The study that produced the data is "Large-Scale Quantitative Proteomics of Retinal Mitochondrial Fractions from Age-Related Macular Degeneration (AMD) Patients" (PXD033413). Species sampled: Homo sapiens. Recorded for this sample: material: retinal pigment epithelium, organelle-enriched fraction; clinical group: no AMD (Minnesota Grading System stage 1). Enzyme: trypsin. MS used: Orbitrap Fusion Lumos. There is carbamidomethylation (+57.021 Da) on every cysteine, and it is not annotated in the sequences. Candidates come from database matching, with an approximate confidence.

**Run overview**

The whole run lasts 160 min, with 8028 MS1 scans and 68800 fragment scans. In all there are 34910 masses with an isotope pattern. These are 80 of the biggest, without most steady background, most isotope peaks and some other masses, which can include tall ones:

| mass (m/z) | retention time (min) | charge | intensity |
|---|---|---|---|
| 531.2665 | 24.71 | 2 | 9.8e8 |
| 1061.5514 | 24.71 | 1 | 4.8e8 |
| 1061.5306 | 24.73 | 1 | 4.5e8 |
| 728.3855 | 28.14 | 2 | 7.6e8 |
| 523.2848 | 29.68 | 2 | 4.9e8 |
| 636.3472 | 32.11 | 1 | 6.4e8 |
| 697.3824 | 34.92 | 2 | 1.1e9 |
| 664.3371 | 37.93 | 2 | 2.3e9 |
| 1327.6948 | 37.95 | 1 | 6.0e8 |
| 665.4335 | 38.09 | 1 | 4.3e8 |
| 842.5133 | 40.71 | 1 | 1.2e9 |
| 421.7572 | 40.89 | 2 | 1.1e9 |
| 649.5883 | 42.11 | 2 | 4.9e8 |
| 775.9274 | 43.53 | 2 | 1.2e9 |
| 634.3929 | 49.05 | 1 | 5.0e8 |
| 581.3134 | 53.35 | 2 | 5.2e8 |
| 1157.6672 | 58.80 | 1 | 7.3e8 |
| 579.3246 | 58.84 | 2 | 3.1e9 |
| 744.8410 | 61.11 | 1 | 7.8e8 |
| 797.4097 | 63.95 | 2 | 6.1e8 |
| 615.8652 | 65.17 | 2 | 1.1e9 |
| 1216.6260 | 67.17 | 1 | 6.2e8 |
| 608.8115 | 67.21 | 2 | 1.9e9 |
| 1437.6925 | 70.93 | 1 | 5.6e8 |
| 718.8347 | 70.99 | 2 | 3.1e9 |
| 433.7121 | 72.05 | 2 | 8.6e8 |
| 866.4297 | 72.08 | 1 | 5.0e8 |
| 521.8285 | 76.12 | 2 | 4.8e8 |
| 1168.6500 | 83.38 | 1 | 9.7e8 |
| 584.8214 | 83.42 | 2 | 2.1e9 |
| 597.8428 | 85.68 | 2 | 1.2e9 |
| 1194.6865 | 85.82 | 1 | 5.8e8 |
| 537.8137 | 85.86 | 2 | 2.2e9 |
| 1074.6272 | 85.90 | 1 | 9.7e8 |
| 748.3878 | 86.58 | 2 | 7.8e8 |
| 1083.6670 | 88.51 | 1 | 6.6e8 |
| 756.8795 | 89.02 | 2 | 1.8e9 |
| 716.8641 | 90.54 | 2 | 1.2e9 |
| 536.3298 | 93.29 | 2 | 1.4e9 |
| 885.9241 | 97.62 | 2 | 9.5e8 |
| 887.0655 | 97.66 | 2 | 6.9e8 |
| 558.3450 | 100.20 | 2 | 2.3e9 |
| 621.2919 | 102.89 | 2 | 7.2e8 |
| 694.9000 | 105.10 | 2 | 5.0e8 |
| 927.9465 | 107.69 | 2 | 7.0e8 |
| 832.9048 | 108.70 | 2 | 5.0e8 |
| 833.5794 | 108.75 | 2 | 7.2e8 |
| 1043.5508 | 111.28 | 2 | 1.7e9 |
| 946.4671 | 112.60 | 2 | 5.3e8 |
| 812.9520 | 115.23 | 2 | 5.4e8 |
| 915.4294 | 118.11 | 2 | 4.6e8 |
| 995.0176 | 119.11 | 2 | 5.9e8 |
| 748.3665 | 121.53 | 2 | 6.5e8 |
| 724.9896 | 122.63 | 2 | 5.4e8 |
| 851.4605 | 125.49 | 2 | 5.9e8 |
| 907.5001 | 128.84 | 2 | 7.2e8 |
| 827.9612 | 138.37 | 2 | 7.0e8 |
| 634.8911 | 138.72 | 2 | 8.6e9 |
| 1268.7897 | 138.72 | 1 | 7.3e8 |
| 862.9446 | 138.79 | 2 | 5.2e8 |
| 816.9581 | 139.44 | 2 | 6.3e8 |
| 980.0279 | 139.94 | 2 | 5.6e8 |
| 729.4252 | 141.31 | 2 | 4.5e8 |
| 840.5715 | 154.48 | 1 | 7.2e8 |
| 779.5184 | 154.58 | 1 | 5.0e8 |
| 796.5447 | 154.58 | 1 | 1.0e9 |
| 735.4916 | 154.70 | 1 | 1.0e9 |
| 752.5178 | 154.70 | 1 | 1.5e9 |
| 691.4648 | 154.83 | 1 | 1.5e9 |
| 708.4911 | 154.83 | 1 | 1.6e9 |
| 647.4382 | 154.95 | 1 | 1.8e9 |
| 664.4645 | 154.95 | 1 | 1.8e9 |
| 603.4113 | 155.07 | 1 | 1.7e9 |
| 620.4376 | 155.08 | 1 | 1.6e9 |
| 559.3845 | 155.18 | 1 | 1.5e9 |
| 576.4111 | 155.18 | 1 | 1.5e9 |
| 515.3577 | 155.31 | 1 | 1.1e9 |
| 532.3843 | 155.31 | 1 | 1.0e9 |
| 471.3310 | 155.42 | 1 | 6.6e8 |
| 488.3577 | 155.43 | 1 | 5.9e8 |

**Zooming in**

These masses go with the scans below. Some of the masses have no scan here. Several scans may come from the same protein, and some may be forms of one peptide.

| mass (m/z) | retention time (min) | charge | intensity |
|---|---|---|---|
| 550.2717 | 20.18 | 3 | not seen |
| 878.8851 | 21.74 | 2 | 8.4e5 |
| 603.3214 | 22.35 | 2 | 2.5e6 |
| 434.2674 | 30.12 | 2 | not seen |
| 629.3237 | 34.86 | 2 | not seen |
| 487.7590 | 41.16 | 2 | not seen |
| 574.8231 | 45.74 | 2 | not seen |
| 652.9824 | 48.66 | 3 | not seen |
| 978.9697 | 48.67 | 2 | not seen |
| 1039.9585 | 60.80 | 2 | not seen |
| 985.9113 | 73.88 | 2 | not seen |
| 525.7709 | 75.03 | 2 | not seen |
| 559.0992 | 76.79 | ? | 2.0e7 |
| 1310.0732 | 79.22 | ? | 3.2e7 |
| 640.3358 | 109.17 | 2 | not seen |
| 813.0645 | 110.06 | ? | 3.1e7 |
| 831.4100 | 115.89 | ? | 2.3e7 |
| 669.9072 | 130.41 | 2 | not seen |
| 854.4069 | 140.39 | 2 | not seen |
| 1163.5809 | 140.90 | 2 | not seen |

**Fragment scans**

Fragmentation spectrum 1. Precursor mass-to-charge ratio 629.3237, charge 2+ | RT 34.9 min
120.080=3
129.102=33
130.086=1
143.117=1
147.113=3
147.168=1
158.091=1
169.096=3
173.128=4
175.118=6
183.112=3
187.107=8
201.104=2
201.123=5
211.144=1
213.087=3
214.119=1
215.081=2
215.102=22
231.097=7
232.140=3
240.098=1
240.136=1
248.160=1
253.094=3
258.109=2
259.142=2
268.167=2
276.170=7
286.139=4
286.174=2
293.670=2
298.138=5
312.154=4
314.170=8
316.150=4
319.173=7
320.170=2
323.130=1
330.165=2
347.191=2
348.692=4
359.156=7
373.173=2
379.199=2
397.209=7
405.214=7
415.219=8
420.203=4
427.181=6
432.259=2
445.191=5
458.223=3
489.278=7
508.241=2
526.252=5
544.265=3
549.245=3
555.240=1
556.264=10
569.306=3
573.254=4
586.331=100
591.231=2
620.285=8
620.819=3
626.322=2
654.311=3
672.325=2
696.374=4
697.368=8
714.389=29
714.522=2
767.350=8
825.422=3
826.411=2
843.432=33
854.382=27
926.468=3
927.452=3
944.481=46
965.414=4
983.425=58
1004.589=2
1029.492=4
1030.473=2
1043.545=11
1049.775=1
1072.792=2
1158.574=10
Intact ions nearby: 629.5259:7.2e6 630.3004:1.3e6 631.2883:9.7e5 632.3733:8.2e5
Candidate sequences:
1. VDVTEQPGLSGR 0.99
Assigned peaks:
y6	586.331
y9	944.481
y8	843.432
y7	714.389
b2	215.102
y10	1043.545
y11	1158.574
y7-NH3	697.368
b3	314.170
a2	187.107
b4	415.219
y5	489.278
y3	319.173
int. TE	231.097
b4-H2O	397.209
int. TEQ	359.156
y1	175.118
int. DVTE	445.191
int. DVT-H2O	298.138
b5-H2O	526.252
int. VT	201.123
int. DVT	316.150
y7-H2O	696.374
int. VTE-H2O	312.154
int. VT-CO	173.128
y7-H2O(2+)	348.692
y6-NH3	569.306
b5	544.265
y9-NH3	927.452
y2	232.140
y8-H2O	825.422
b6-H2O	654.311
int. TE-H2O	213.087
y9-H2O	926.468
int. VT-H2O	183.112
int. VTEQ	458.223
a3	286.174
y8-NH3	826.411
int. VTE	330.165
int. EQ	258.109
b6	672.325
y4	432.259
y6(2+)	293.670
int. PGL	268.167
y1-NH3	158.091
int. EQ-H2O	240.098
Probably co-isolated: FKESFAEMNR, charge 2, m/z 629.80; its peaks: b2 276.170, b3 405.214, y3 420.203, y4 549.245, y5 620.285, y6 767.350, y7 854.382, y8 983.425

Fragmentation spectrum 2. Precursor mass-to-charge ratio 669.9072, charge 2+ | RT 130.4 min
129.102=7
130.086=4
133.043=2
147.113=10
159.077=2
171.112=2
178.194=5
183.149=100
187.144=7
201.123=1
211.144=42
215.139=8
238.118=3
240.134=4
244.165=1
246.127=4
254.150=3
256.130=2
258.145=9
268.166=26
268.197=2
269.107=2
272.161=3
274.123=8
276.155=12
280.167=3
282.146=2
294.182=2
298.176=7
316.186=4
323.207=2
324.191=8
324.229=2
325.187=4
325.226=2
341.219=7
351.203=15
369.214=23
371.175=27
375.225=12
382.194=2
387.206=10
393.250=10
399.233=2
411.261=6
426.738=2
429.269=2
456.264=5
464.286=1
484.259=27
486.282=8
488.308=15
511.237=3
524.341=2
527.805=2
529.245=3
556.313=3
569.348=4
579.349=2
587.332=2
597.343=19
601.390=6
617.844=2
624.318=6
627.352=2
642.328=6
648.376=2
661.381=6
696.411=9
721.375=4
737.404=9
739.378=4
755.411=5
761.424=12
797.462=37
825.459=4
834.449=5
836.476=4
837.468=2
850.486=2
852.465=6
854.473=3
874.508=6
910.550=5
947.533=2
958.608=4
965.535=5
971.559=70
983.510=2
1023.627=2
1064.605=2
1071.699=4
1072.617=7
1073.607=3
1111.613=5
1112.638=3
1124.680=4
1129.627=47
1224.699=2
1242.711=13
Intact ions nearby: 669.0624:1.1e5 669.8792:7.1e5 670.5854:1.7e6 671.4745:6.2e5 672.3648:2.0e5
Candidate sequences:
1. TLTLLPLLANNR 0.90
Assigned peaks:
y7	797.462
b2	215.139
a2	187.144
b3-H2O	298.176
b4-H2O	411.261
y8	910.550
y10	1124.680
b3	316.186
y7(2+)	399.233
y9	1023.627
b5-H2O	524.341
b4	429.269
y5	587.332

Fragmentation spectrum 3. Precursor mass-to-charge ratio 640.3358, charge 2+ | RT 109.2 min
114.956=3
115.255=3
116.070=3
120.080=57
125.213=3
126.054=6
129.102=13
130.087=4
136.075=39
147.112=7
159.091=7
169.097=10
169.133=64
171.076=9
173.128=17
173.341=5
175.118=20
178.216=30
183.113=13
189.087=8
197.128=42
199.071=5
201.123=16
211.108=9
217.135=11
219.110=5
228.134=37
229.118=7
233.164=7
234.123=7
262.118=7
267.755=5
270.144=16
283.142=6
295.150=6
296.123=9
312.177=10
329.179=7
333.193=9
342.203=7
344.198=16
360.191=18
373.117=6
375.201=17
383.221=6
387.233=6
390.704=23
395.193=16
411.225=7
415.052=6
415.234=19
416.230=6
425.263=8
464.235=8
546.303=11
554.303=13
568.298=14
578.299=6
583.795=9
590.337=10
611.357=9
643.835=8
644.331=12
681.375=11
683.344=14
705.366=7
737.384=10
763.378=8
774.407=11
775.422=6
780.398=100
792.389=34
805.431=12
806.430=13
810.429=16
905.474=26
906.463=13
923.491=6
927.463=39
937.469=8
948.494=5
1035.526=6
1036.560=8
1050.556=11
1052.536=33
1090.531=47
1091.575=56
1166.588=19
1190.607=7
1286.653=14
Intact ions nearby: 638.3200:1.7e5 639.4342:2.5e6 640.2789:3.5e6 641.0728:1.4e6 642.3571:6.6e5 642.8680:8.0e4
Candidate sequences:
1. INFISDKEWK 0.99
Assigned peaks:
immonium F	120.080
b2	228.134
y6	792.389
y8	1052.536
y7	905.474
y9	1166.588
b3	375.201
y1-H2O	129.102
y4	590.337
y9(2+)	583.795
y2	333.193
b2-NH3	211.108
y1	147.112
y5	705.366
immonium W	159.091
y8-NH3	1035.526
y1-NH3	130.087

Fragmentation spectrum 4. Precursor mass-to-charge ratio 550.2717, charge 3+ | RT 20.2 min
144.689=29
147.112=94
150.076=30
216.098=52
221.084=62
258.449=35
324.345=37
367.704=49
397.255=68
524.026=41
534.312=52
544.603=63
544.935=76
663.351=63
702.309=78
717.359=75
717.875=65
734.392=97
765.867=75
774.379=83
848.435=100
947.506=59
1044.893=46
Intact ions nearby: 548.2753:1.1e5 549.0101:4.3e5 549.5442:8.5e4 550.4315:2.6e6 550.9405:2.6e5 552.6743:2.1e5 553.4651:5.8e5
Candidate sequences:
1. TNNDKEVNAEHHIK 0.99
Assigned peaks:
y7	848.435
y6	734.392
y1	147.112
y13(2+)	774.379
b6	702.309
p-NH3(3+) isotope	544.935
y12(2+)	717.359
y13-NH3(2+)	765.867
y3	397.255
p-NH3(3+)	544.603
y5	663.351
y8	947.506
b2	216.098
y4	534.312
y6(2+)	367.704

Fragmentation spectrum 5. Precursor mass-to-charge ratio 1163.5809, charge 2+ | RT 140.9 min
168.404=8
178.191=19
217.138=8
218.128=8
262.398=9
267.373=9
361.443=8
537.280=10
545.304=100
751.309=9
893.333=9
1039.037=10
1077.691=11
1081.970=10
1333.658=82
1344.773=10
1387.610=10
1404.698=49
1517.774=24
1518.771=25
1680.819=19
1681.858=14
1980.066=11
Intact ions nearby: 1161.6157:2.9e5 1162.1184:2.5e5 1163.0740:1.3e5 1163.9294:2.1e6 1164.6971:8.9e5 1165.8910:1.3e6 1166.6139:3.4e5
Candidate sequences:
1. MLTATQYIAPLMANFDPSVSR 0.90
Assigned peaks:
y5	545.304
y12	1333.658
y13	1404.698
y14 isotope	1518.771
y14	1517.774
a2	217.138

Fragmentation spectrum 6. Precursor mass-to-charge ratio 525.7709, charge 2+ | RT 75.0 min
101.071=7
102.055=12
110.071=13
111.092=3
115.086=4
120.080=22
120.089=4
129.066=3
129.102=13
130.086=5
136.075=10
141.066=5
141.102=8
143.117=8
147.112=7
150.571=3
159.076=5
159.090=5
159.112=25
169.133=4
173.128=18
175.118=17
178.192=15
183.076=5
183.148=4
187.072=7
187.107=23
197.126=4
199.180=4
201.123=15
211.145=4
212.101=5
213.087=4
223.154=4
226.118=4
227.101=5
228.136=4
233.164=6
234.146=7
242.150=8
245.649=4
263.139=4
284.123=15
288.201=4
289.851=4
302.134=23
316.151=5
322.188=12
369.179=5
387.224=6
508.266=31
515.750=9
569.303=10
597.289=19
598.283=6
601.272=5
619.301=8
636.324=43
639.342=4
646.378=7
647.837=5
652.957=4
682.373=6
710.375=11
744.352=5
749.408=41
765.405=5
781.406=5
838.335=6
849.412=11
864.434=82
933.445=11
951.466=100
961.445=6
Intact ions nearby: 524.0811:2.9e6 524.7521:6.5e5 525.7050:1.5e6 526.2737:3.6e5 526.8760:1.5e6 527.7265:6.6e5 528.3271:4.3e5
Candidate sequences:
1. VSDIQWFR 0.99
Assigned peaks:
y7	951.466
y6	864.434
y4	636.324
y5	749.408
y3	508.266
a2	159.112
b2	187.107
b3	302.134
immonium F	120.080
y1	175.118
b3-H2O	284.123
y2	322.188
y4-NH3	619.301
int. IQ	242.150
immonium Q	101.071
int. SDI	316.151
immonium W	159.090

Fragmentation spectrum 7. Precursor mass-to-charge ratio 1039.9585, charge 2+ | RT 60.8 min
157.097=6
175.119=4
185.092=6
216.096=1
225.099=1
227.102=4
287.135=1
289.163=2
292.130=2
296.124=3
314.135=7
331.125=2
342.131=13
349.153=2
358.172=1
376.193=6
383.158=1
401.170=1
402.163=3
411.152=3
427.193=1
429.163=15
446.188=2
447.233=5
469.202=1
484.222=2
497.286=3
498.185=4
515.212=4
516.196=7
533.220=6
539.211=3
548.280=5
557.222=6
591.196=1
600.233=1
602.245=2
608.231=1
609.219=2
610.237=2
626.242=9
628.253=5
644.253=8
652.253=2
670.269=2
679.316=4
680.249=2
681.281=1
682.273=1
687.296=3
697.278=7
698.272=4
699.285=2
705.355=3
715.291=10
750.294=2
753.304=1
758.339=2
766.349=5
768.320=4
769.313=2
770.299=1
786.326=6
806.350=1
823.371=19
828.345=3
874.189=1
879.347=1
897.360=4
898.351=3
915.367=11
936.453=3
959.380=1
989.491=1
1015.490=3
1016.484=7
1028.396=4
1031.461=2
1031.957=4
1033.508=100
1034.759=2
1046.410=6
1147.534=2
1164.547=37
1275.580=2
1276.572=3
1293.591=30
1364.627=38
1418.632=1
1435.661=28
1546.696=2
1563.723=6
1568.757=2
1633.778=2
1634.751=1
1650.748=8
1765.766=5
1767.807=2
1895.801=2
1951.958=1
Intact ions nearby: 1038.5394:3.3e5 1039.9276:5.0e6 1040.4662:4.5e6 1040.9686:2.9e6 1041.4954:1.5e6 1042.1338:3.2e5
Candidate sequences:
1. SPEDSQAAEMPIGSMTASNR 0.99
Assigned peaks:
y10	1033.508
y13	1364.627
y11	1164.547
y12	1293.591
y14	1435.661
y8	823.371
b4	429.163
int. PED	342.131
b9	915.367
b7	715.291
b6-H2O	626.242
b6	644.253
y16	1650.748
b3	314.135
b5	516.196
b7-H2O	697.278
y10-NH3	1016.484
b8	786.326
int. PEDSQ	557.222
y15	1563.723
a2	157.097
b10	1046.410
y3	376.193
b2	185.092
y17	1765.766
y4	447.233
y5	548.280
int. PEDSQA	628.253
y7	766.349
b10-H2O	1028.396
y1	175.119
int. PE	227.102
b5-H2O	498.185
y6	679.316
b9-H2O	897.360
b8-H2O	768.320
y10-H2O	1015.490
b3-H2O	296.124
y9	936.453
a7	687.296
int. DSQA	402.163
b9-NH3	898.351
y12-NH3	1276.572
b4-H2O	411.152
y12-H2O	1275.580
y2	289.163
y11-NH3	1147.534
y15-NH3	1546.696
int. DSQ	331.125
y14-NH3	1418.632
int. SQA	287.135
int. SQ	216.096
int. SQAA	358.172
y8-NH3	806.350

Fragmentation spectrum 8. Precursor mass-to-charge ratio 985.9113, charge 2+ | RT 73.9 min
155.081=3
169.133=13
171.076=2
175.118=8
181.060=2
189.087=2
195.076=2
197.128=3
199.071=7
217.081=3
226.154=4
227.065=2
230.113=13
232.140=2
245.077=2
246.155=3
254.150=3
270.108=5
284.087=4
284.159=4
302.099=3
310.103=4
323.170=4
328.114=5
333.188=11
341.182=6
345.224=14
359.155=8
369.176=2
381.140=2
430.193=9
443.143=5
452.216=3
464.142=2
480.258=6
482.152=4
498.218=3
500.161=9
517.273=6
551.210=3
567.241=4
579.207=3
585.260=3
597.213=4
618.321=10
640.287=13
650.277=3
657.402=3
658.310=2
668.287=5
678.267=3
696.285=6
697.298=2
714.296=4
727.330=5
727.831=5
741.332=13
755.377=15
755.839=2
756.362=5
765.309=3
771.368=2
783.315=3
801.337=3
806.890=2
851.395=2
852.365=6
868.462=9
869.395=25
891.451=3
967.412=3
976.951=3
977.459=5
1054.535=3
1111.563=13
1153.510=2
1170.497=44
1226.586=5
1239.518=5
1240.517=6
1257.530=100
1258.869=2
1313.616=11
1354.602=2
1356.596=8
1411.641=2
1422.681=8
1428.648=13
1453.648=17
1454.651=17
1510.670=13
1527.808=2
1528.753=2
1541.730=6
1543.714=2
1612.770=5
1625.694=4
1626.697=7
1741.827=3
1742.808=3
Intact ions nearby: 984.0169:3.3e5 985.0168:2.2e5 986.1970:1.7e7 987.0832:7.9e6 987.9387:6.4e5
Candidate sequences:
1. ESEDGPVSWDQTCFSAR 0.99
Assigned peaks:
y10	1257.530
y9	1170.497
y7	869.395
y12 isotope	1454.651
y12	1453.648
y13	1510.670
int. QT	230.113
y5	640.287
y6	741.332
int. PV-CO	169.133
y3	333.188
b5-H2O	500.161
y11	1356.596
y1	175.118
b2-H2O	199.071
y14 isotope	1626.697
y10-H2O isotope	1240.517
int. GPVS	341.182
y4	480.258
y7-NH3	852.365
b7-H2O	696.285
y12(2+) isotope	727.831
y10-H2O	1239.518
b3-H2O	328.114
y12(2+)	727.330
b4-H2O	443.143
int. DGP	270.108
y14	1625.694
b6-H2O	597.213
int. PVS	284.159
b7	714.296
int. EDG-H2O	284.087
y2	246.155
int. PV	197.128
int. GP	155.081
int. GPV	254.150
b2	217.081
b8-H2O	783.315
int. EDG	302.099
int. ED	245.077
int. ED-H2O	227.065
a2	189.087
int. DGPV	369.176
y13(2+)	755.839

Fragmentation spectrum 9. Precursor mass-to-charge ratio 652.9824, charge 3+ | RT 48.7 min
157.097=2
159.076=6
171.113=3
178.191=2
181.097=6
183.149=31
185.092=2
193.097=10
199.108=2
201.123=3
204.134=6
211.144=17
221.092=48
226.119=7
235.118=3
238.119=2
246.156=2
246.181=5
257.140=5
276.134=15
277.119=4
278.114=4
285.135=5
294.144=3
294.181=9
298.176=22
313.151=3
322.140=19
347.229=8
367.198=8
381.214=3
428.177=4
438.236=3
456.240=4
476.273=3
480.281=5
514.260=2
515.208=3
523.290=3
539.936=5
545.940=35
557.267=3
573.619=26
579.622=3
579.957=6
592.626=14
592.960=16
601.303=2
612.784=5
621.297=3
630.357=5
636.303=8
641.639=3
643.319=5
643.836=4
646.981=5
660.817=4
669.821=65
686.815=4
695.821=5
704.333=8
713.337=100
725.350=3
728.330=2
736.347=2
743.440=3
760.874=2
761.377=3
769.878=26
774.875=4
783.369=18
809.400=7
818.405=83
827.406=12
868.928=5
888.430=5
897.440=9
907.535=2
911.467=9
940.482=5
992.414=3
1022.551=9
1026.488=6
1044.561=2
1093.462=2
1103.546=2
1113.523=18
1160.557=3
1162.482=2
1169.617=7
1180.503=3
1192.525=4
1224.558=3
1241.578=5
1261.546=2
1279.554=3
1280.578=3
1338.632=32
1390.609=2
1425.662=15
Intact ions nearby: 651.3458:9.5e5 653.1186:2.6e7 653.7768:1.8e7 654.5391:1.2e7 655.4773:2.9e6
Candidate sequences:
1. YGTPISPQSDKFCETVK 0.99
Assigned peaks:
y12(2+)	713.337
y14(2+)	818.405
y11(2+)	669.821
b2	221.092
y14(3+)	545.940
y11	1338.632
int. PI-CO	183.149
y13(2+)	769.878
int. PIS	298.176
b3	322.140
y9	1113.523
y6	783.369
int. PI	211.144
y12	1425.662
a2	193.097
y7	911.467
y16(2+)	897.440
y5	636.303
y12-H2O(2+)	704.333
y3	347.229
y14-H2O(2+)	809.400
int. PQ	226.119
y8	1026.488
int. TP-H2O	181.097
int. GT	159.076
y15(3+) isotope	579.957
p-H2O(3+)	646.981
y16-H2O(2+)	888.430
y10-NH3(2+)	612.784
y15(2+)	868.928
y2	246.181
y10	1241.578
int. PQSD	428.177
y11-H2O(2+)	660.817
y7(2+)	456.240
int. SPQ	313.151
y9(2+)	557.267
y15(3+)	579.622
int. IS	201.123
int. TP-CO	171.113
y10(2+)	621.297
a3	294.144
y13-H2O(2+) isotope	761.377
y10-NH3	1224.558
int. PISPQ	523.290
y4	476.273
b6-H2O	601.303
int. TP	199.108
int. SP-CO	157.097
int. SP	185.092
y13-H2O(2+)	760.874
b5-H2O	514.260
Probably co-isolated: HFDSQVIIYGK, charge 2, m/z 653.84; its peaks: y2 204.134, b2 285.135, y3 367.198, y4 480.281, b7 827.406, b8 940.482, y9 1022.551, b9 1103.546, y10 1169.617

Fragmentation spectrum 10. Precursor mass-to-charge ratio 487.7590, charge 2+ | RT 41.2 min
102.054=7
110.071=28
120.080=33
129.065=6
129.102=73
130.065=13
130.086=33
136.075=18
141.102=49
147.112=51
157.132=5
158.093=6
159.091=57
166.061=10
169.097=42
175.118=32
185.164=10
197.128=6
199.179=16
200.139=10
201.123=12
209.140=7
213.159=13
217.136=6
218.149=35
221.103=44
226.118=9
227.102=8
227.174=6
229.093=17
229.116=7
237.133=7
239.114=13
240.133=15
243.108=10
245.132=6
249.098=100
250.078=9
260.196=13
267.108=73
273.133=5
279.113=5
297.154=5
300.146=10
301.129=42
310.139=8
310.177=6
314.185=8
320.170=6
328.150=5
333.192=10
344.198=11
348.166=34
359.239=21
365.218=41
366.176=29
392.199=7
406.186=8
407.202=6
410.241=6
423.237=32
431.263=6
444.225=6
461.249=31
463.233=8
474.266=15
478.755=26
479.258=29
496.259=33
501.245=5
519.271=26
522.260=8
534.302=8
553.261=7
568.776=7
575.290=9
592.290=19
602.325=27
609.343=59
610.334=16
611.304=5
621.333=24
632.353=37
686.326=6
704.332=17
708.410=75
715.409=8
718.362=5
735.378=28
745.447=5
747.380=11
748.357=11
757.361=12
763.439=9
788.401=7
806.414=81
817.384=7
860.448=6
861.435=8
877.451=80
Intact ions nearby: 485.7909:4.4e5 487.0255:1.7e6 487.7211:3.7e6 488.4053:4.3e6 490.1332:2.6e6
Candidate sequences:
1. EHVLMFAK 0.99
Assigned peaks:
b2-H2O	249.098
y6	708.410
b2	267.108
y1-H2O	129.102
y5	609.343
y1	147.112
y3	365.218
y2	218.149
b3-H2O	348.166
y1-NH3	130.086
immonium F	120.080
y4	496.259
y7(2+)	423.237
b4-H2O	461.249
b3	366.176
b4	479.258
immonium H	110.071
p-H2O(2+)	478.755
b5-H2O	592.290
b4(2+)	240.133
int. VL	213.159
a2	239.114
b6	757.361
y2-NH3	201.123
int. VLM	344.198
y2-H2O	200.139
int. VL-CO	185.164
int. LMFA	463.233
a1	102.054
int. HV-CO	209.140
int. HV	237.133
int. LMF	392.199
int. LM	245.132
int. LM-CO	217.136
int. MF	279.113

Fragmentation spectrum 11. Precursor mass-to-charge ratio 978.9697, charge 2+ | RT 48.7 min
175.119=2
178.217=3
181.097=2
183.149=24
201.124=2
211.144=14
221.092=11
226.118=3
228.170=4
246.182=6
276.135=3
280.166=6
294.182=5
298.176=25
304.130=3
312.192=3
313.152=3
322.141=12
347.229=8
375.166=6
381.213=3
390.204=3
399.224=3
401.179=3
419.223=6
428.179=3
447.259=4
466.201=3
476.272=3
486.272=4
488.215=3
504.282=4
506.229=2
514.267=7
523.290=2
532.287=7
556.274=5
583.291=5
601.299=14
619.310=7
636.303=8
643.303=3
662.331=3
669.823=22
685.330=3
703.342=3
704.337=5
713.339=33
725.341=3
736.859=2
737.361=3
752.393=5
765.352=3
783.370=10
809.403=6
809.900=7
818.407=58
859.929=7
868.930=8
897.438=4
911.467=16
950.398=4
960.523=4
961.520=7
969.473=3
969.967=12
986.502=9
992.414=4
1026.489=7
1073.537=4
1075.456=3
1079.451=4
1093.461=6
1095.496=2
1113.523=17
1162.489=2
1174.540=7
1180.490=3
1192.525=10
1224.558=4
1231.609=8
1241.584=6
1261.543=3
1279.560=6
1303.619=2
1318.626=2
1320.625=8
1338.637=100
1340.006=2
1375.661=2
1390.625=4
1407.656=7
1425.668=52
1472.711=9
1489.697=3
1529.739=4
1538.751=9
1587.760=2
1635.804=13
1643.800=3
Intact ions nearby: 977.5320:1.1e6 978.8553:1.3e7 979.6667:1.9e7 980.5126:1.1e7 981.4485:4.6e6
The same neutral mass as scan 9, in a different charge state and at about the same time. Shared peaks include that scan's y10, y11, y11(2+), y12, y12(2+), y14(2+), y15(2+) and y16(2+).
Candidate sequences:
1. YGTPISPQSDKFCETVK 0.99
Assigned peaks:
y11	1338.637
y14(2+)	818.407
y12	1425.668
y12(2+)	713.339
int. PIS	298.176
int. PI-CO	183.149
y11(2+)	669.823
y9	1113.523
y7	911.467
int. PI	211.144
b6-H2O	601.299
y14	1635.804
b3	322.141
p-H2O(2+)	969.967
b2	221.092
y6	783.370
y13	1538.751
y5	636.303
y15(2+)	868.930
y11-H2O	1320.625
y3	347.229
b6	619.310
y15-H2O(2+)	859.929
b5-H2O	514.267
y8	1026.489
y14-NH3(2+)	809.900
y12-H2O	1407.656
y14-H2O(2+)	809.403
int. PIS-H2O	280.166
y10	1241.584
y2	246.182
int. PQSDK	556.274
int. TPI-H2O	294.182
y12-H2O(2+)	704.337
y16(2+)	897.438
y10-NH3	1224.558
y2-H2O	228.170
y4	476.272
int. TPIS	399.224
int. PQ	226.118
int. PQSDKF	703.342
int. PQSD	428.179
b4-H2O	401.179
int. TPI	312.192
b3-H2O	304.130
int. PISPQ	523.290
int. IS	201.124
Probably co-isolated: GPSAGGGPGSGTSPQVEWTAR, charge 2, m/z 978.46; its peaks: y1 175.119, b4 313.152, y8 986.502, y9 1073.537, y11 1231.609, y13 1375.661, y14 1472.711, y15 1529.739

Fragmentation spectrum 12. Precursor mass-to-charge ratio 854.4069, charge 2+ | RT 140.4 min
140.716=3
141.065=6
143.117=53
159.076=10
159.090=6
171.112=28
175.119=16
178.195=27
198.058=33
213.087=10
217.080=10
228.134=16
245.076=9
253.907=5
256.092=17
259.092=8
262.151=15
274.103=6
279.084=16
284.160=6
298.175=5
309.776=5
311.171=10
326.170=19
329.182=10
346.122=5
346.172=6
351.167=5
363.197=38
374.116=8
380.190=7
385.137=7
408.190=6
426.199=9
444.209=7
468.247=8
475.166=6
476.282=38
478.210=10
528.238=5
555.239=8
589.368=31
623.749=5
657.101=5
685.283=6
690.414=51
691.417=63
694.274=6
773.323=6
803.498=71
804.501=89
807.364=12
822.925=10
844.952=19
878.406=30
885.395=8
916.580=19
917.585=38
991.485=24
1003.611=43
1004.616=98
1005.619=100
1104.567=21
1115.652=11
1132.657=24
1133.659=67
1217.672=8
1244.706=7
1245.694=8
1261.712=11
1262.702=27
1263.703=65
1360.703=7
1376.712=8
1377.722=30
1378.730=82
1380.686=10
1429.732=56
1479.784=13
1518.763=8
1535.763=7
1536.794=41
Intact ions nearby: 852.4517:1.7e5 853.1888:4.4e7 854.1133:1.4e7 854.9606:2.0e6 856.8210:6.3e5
Candidate sequences:
1. MM[Oxidation]PDILLALTDDMGR 0.70
2. M[Oxidation]MPDILLALTDDMGR 0.20
Assigned peaks, taking the likeliest candidate:
y13	1429.732
y8	878.406
y9	991.485
y10	1104.567
b2	279.084
y1	175.119
y7	807.364
y4	478.210
y11	1217.672
y6	694.274

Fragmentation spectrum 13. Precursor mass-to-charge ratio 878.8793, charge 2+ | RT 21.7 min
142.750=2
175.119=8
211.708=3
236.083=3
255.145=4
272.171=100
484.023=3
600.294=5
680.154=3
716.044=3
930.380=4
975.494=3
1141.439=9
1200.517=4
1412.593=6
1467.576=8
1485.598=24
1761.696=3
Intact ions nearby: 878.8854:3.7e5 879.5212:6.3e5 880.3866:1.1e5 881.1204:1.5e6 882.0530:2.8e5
Candidate sequences:
1. ALCPDHDSDSSGKDPR 0.90
Assigned peaks:
y2	272.171
b14	1485.598
b14-H2O	1467.576
y1	175.119
y13	1412.593
y11	1200.517
y2-NH3	255.145

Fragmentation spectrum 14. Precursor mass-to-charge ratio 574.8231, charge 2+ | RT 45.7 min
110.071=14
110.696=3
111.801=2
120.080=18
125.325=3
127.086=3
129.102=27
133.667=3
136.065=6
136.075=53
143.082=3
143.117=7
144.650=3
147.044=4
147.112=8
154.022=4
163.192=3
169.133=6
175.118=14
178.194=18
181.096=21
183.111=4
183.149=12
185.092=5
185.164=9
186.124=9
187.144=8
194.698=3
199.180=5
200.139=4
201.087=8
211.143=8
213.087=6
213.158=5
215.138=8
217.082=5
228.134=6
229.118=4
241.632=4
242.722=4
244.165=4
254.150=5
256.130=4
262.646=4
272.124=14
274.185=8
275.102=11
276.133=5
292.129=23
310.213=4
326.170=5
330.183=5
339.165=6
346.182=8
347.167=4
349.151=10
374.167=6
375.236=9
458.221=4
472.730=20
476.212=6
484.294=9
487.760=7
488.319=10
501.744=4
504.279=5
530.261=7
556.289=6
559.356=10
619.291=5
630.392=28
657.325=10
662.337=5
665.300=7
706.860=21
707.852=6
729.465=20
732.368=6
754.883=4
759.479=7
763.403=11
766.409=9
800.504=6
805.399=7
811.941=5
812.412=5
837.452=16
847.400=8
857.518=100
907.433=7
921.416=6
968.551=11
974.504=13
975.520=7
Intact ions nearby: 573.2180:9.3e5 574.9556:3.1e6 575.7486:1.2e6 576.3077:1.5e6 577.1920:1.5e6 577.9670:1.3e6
Candidate sequences:
1. YQGAVATVIAR 0.99
Assigned peaks:
y9	857.518
immonium Y	136.075
y6	630.392
b2	292.129
y7	729.465
y1	175.118
b2-NH3	275.102
y10-NH3	968.551
y5	559.356
b3	349.151
y8	800.504
int. GAV	228.134

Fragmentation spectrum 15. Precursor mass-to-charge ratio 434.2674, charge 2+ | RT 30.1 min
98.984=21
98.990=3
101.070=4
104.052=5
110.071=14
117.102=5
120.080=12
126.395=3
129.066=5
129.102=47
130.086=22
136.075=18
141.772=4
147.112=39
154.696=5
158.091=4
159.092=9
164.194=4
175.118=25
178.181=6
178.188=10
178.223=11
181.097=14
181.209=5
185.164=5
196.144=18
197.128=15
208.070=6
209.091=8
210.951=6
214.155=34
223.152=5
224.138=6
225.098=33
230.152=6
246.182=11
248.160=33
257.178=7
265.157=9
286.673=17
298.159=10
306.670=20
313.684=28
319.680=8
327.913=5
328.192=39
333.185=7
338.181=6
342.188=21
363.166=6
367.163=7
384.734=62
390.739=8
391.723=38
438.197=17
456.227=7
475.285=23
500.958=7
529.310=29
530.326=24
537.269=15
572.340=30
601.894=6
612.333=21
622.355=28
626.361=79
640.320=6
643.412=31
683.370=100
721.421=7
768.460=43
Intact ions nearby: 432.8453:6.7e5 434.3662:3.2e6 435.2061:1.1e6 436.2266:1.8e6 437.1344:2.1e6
Candidate sequences: no peptide assigned

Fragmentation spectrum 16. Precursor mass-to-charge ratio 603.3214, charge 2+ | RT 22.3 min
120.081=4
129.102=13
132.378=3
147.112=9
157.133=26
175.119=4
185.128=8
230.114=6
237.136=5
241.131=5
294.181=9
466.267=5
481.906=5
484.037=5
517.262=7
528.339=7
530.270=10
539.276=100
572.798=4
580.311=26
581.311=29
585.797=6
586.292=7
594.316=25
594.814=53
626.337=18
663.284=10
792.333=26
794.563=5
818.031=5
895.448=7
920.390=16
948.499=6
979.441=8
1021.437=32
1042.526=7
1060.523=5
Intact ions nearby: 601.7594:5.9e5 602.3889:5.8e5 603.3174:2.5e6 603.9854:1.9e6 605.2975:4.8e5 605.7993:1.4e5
Candidate sequences:
1. TRRPDNTAFK 0.99
Assigned peaks:
p-NH3(2+)	594.814
y5	580.311
p-H2O(2+)	594.316
b5	626.337
y1-H2O	129.102
b9(2+)	530.270
y1	147.112
y2	294.181
b8-NH3	895.448
y8	948.499
b2-NH3	241.131
y4	466.267
immonium F	120.081

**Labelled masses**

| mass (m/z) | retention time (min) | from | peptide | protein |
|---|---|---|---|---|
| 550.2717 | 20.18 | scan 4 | TNNDKEVNAEHHIK | MIA3 |
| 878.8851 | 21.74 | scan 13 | ALCPDHDSDSSGKDPR | SLC39A6 |
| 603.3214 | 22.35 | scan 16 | TRRPDNTAFK | TMEM30A |
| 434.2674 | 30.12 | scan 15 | not assigned | - |
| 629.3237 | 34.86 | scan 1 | VDVTEQPGLSGR | TMX1 |
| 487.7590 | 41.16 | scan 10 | EHVLMFAK | TMEM175 |
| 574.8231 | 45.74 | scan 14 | YQGAVATVIAR | PITPNM1 |
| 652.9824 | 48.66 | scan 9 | YGTPISPQSDKFCETVK | LRAT |
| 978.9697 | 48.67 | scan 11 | YGTPISPQSDKFCETVK | LRAT |
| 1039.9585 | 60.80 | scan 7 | SPEDSQAAEMPIGSMTASNR | SLC39A12 |
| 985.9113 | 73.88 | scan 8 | ESEDGPVSWDQTCFSAR | SLC39A12 |
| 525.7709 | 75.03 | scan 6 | VSDIQWFR | PMVK |
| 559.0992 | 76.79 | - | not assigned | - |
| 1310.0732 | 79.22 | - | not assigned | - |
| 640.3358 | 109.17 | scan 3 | INFISDKEWK | TMX1 |
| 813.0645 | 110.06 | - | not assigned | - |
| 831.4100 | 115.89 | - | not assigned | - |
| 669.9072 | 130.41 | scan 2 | TLTLLPLLANNR | SAG |
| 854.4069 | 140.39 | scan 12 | MM[Oxidation]PDILLALTDDMGR (site uncertain) | LRAT |
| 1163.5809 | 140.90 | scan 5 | MLTATQYIAPLMANFDPSVSR | PLXDC2 |

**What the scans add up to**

- Scans 1 and 3: 2 peptides of Thioredoxin-related transmembrane protein 1 (TMX1, Q9H3N1). These scans cover residues 83-94 and 124-133 of its 280 residues.
- Scans 7 and 8: 2 peptides of Zinc transporter ZIP12 (SLC39A12, Q504Y0). These scans cover residues 298-314 and 513-532 of its 691 residues.
- Scans 9, 11 and 12: 2 peptides of Lecithin retinol acyltransferase (LRAT, O95237). These scans cover residues 73-87 and 170-186 of its 230 residues.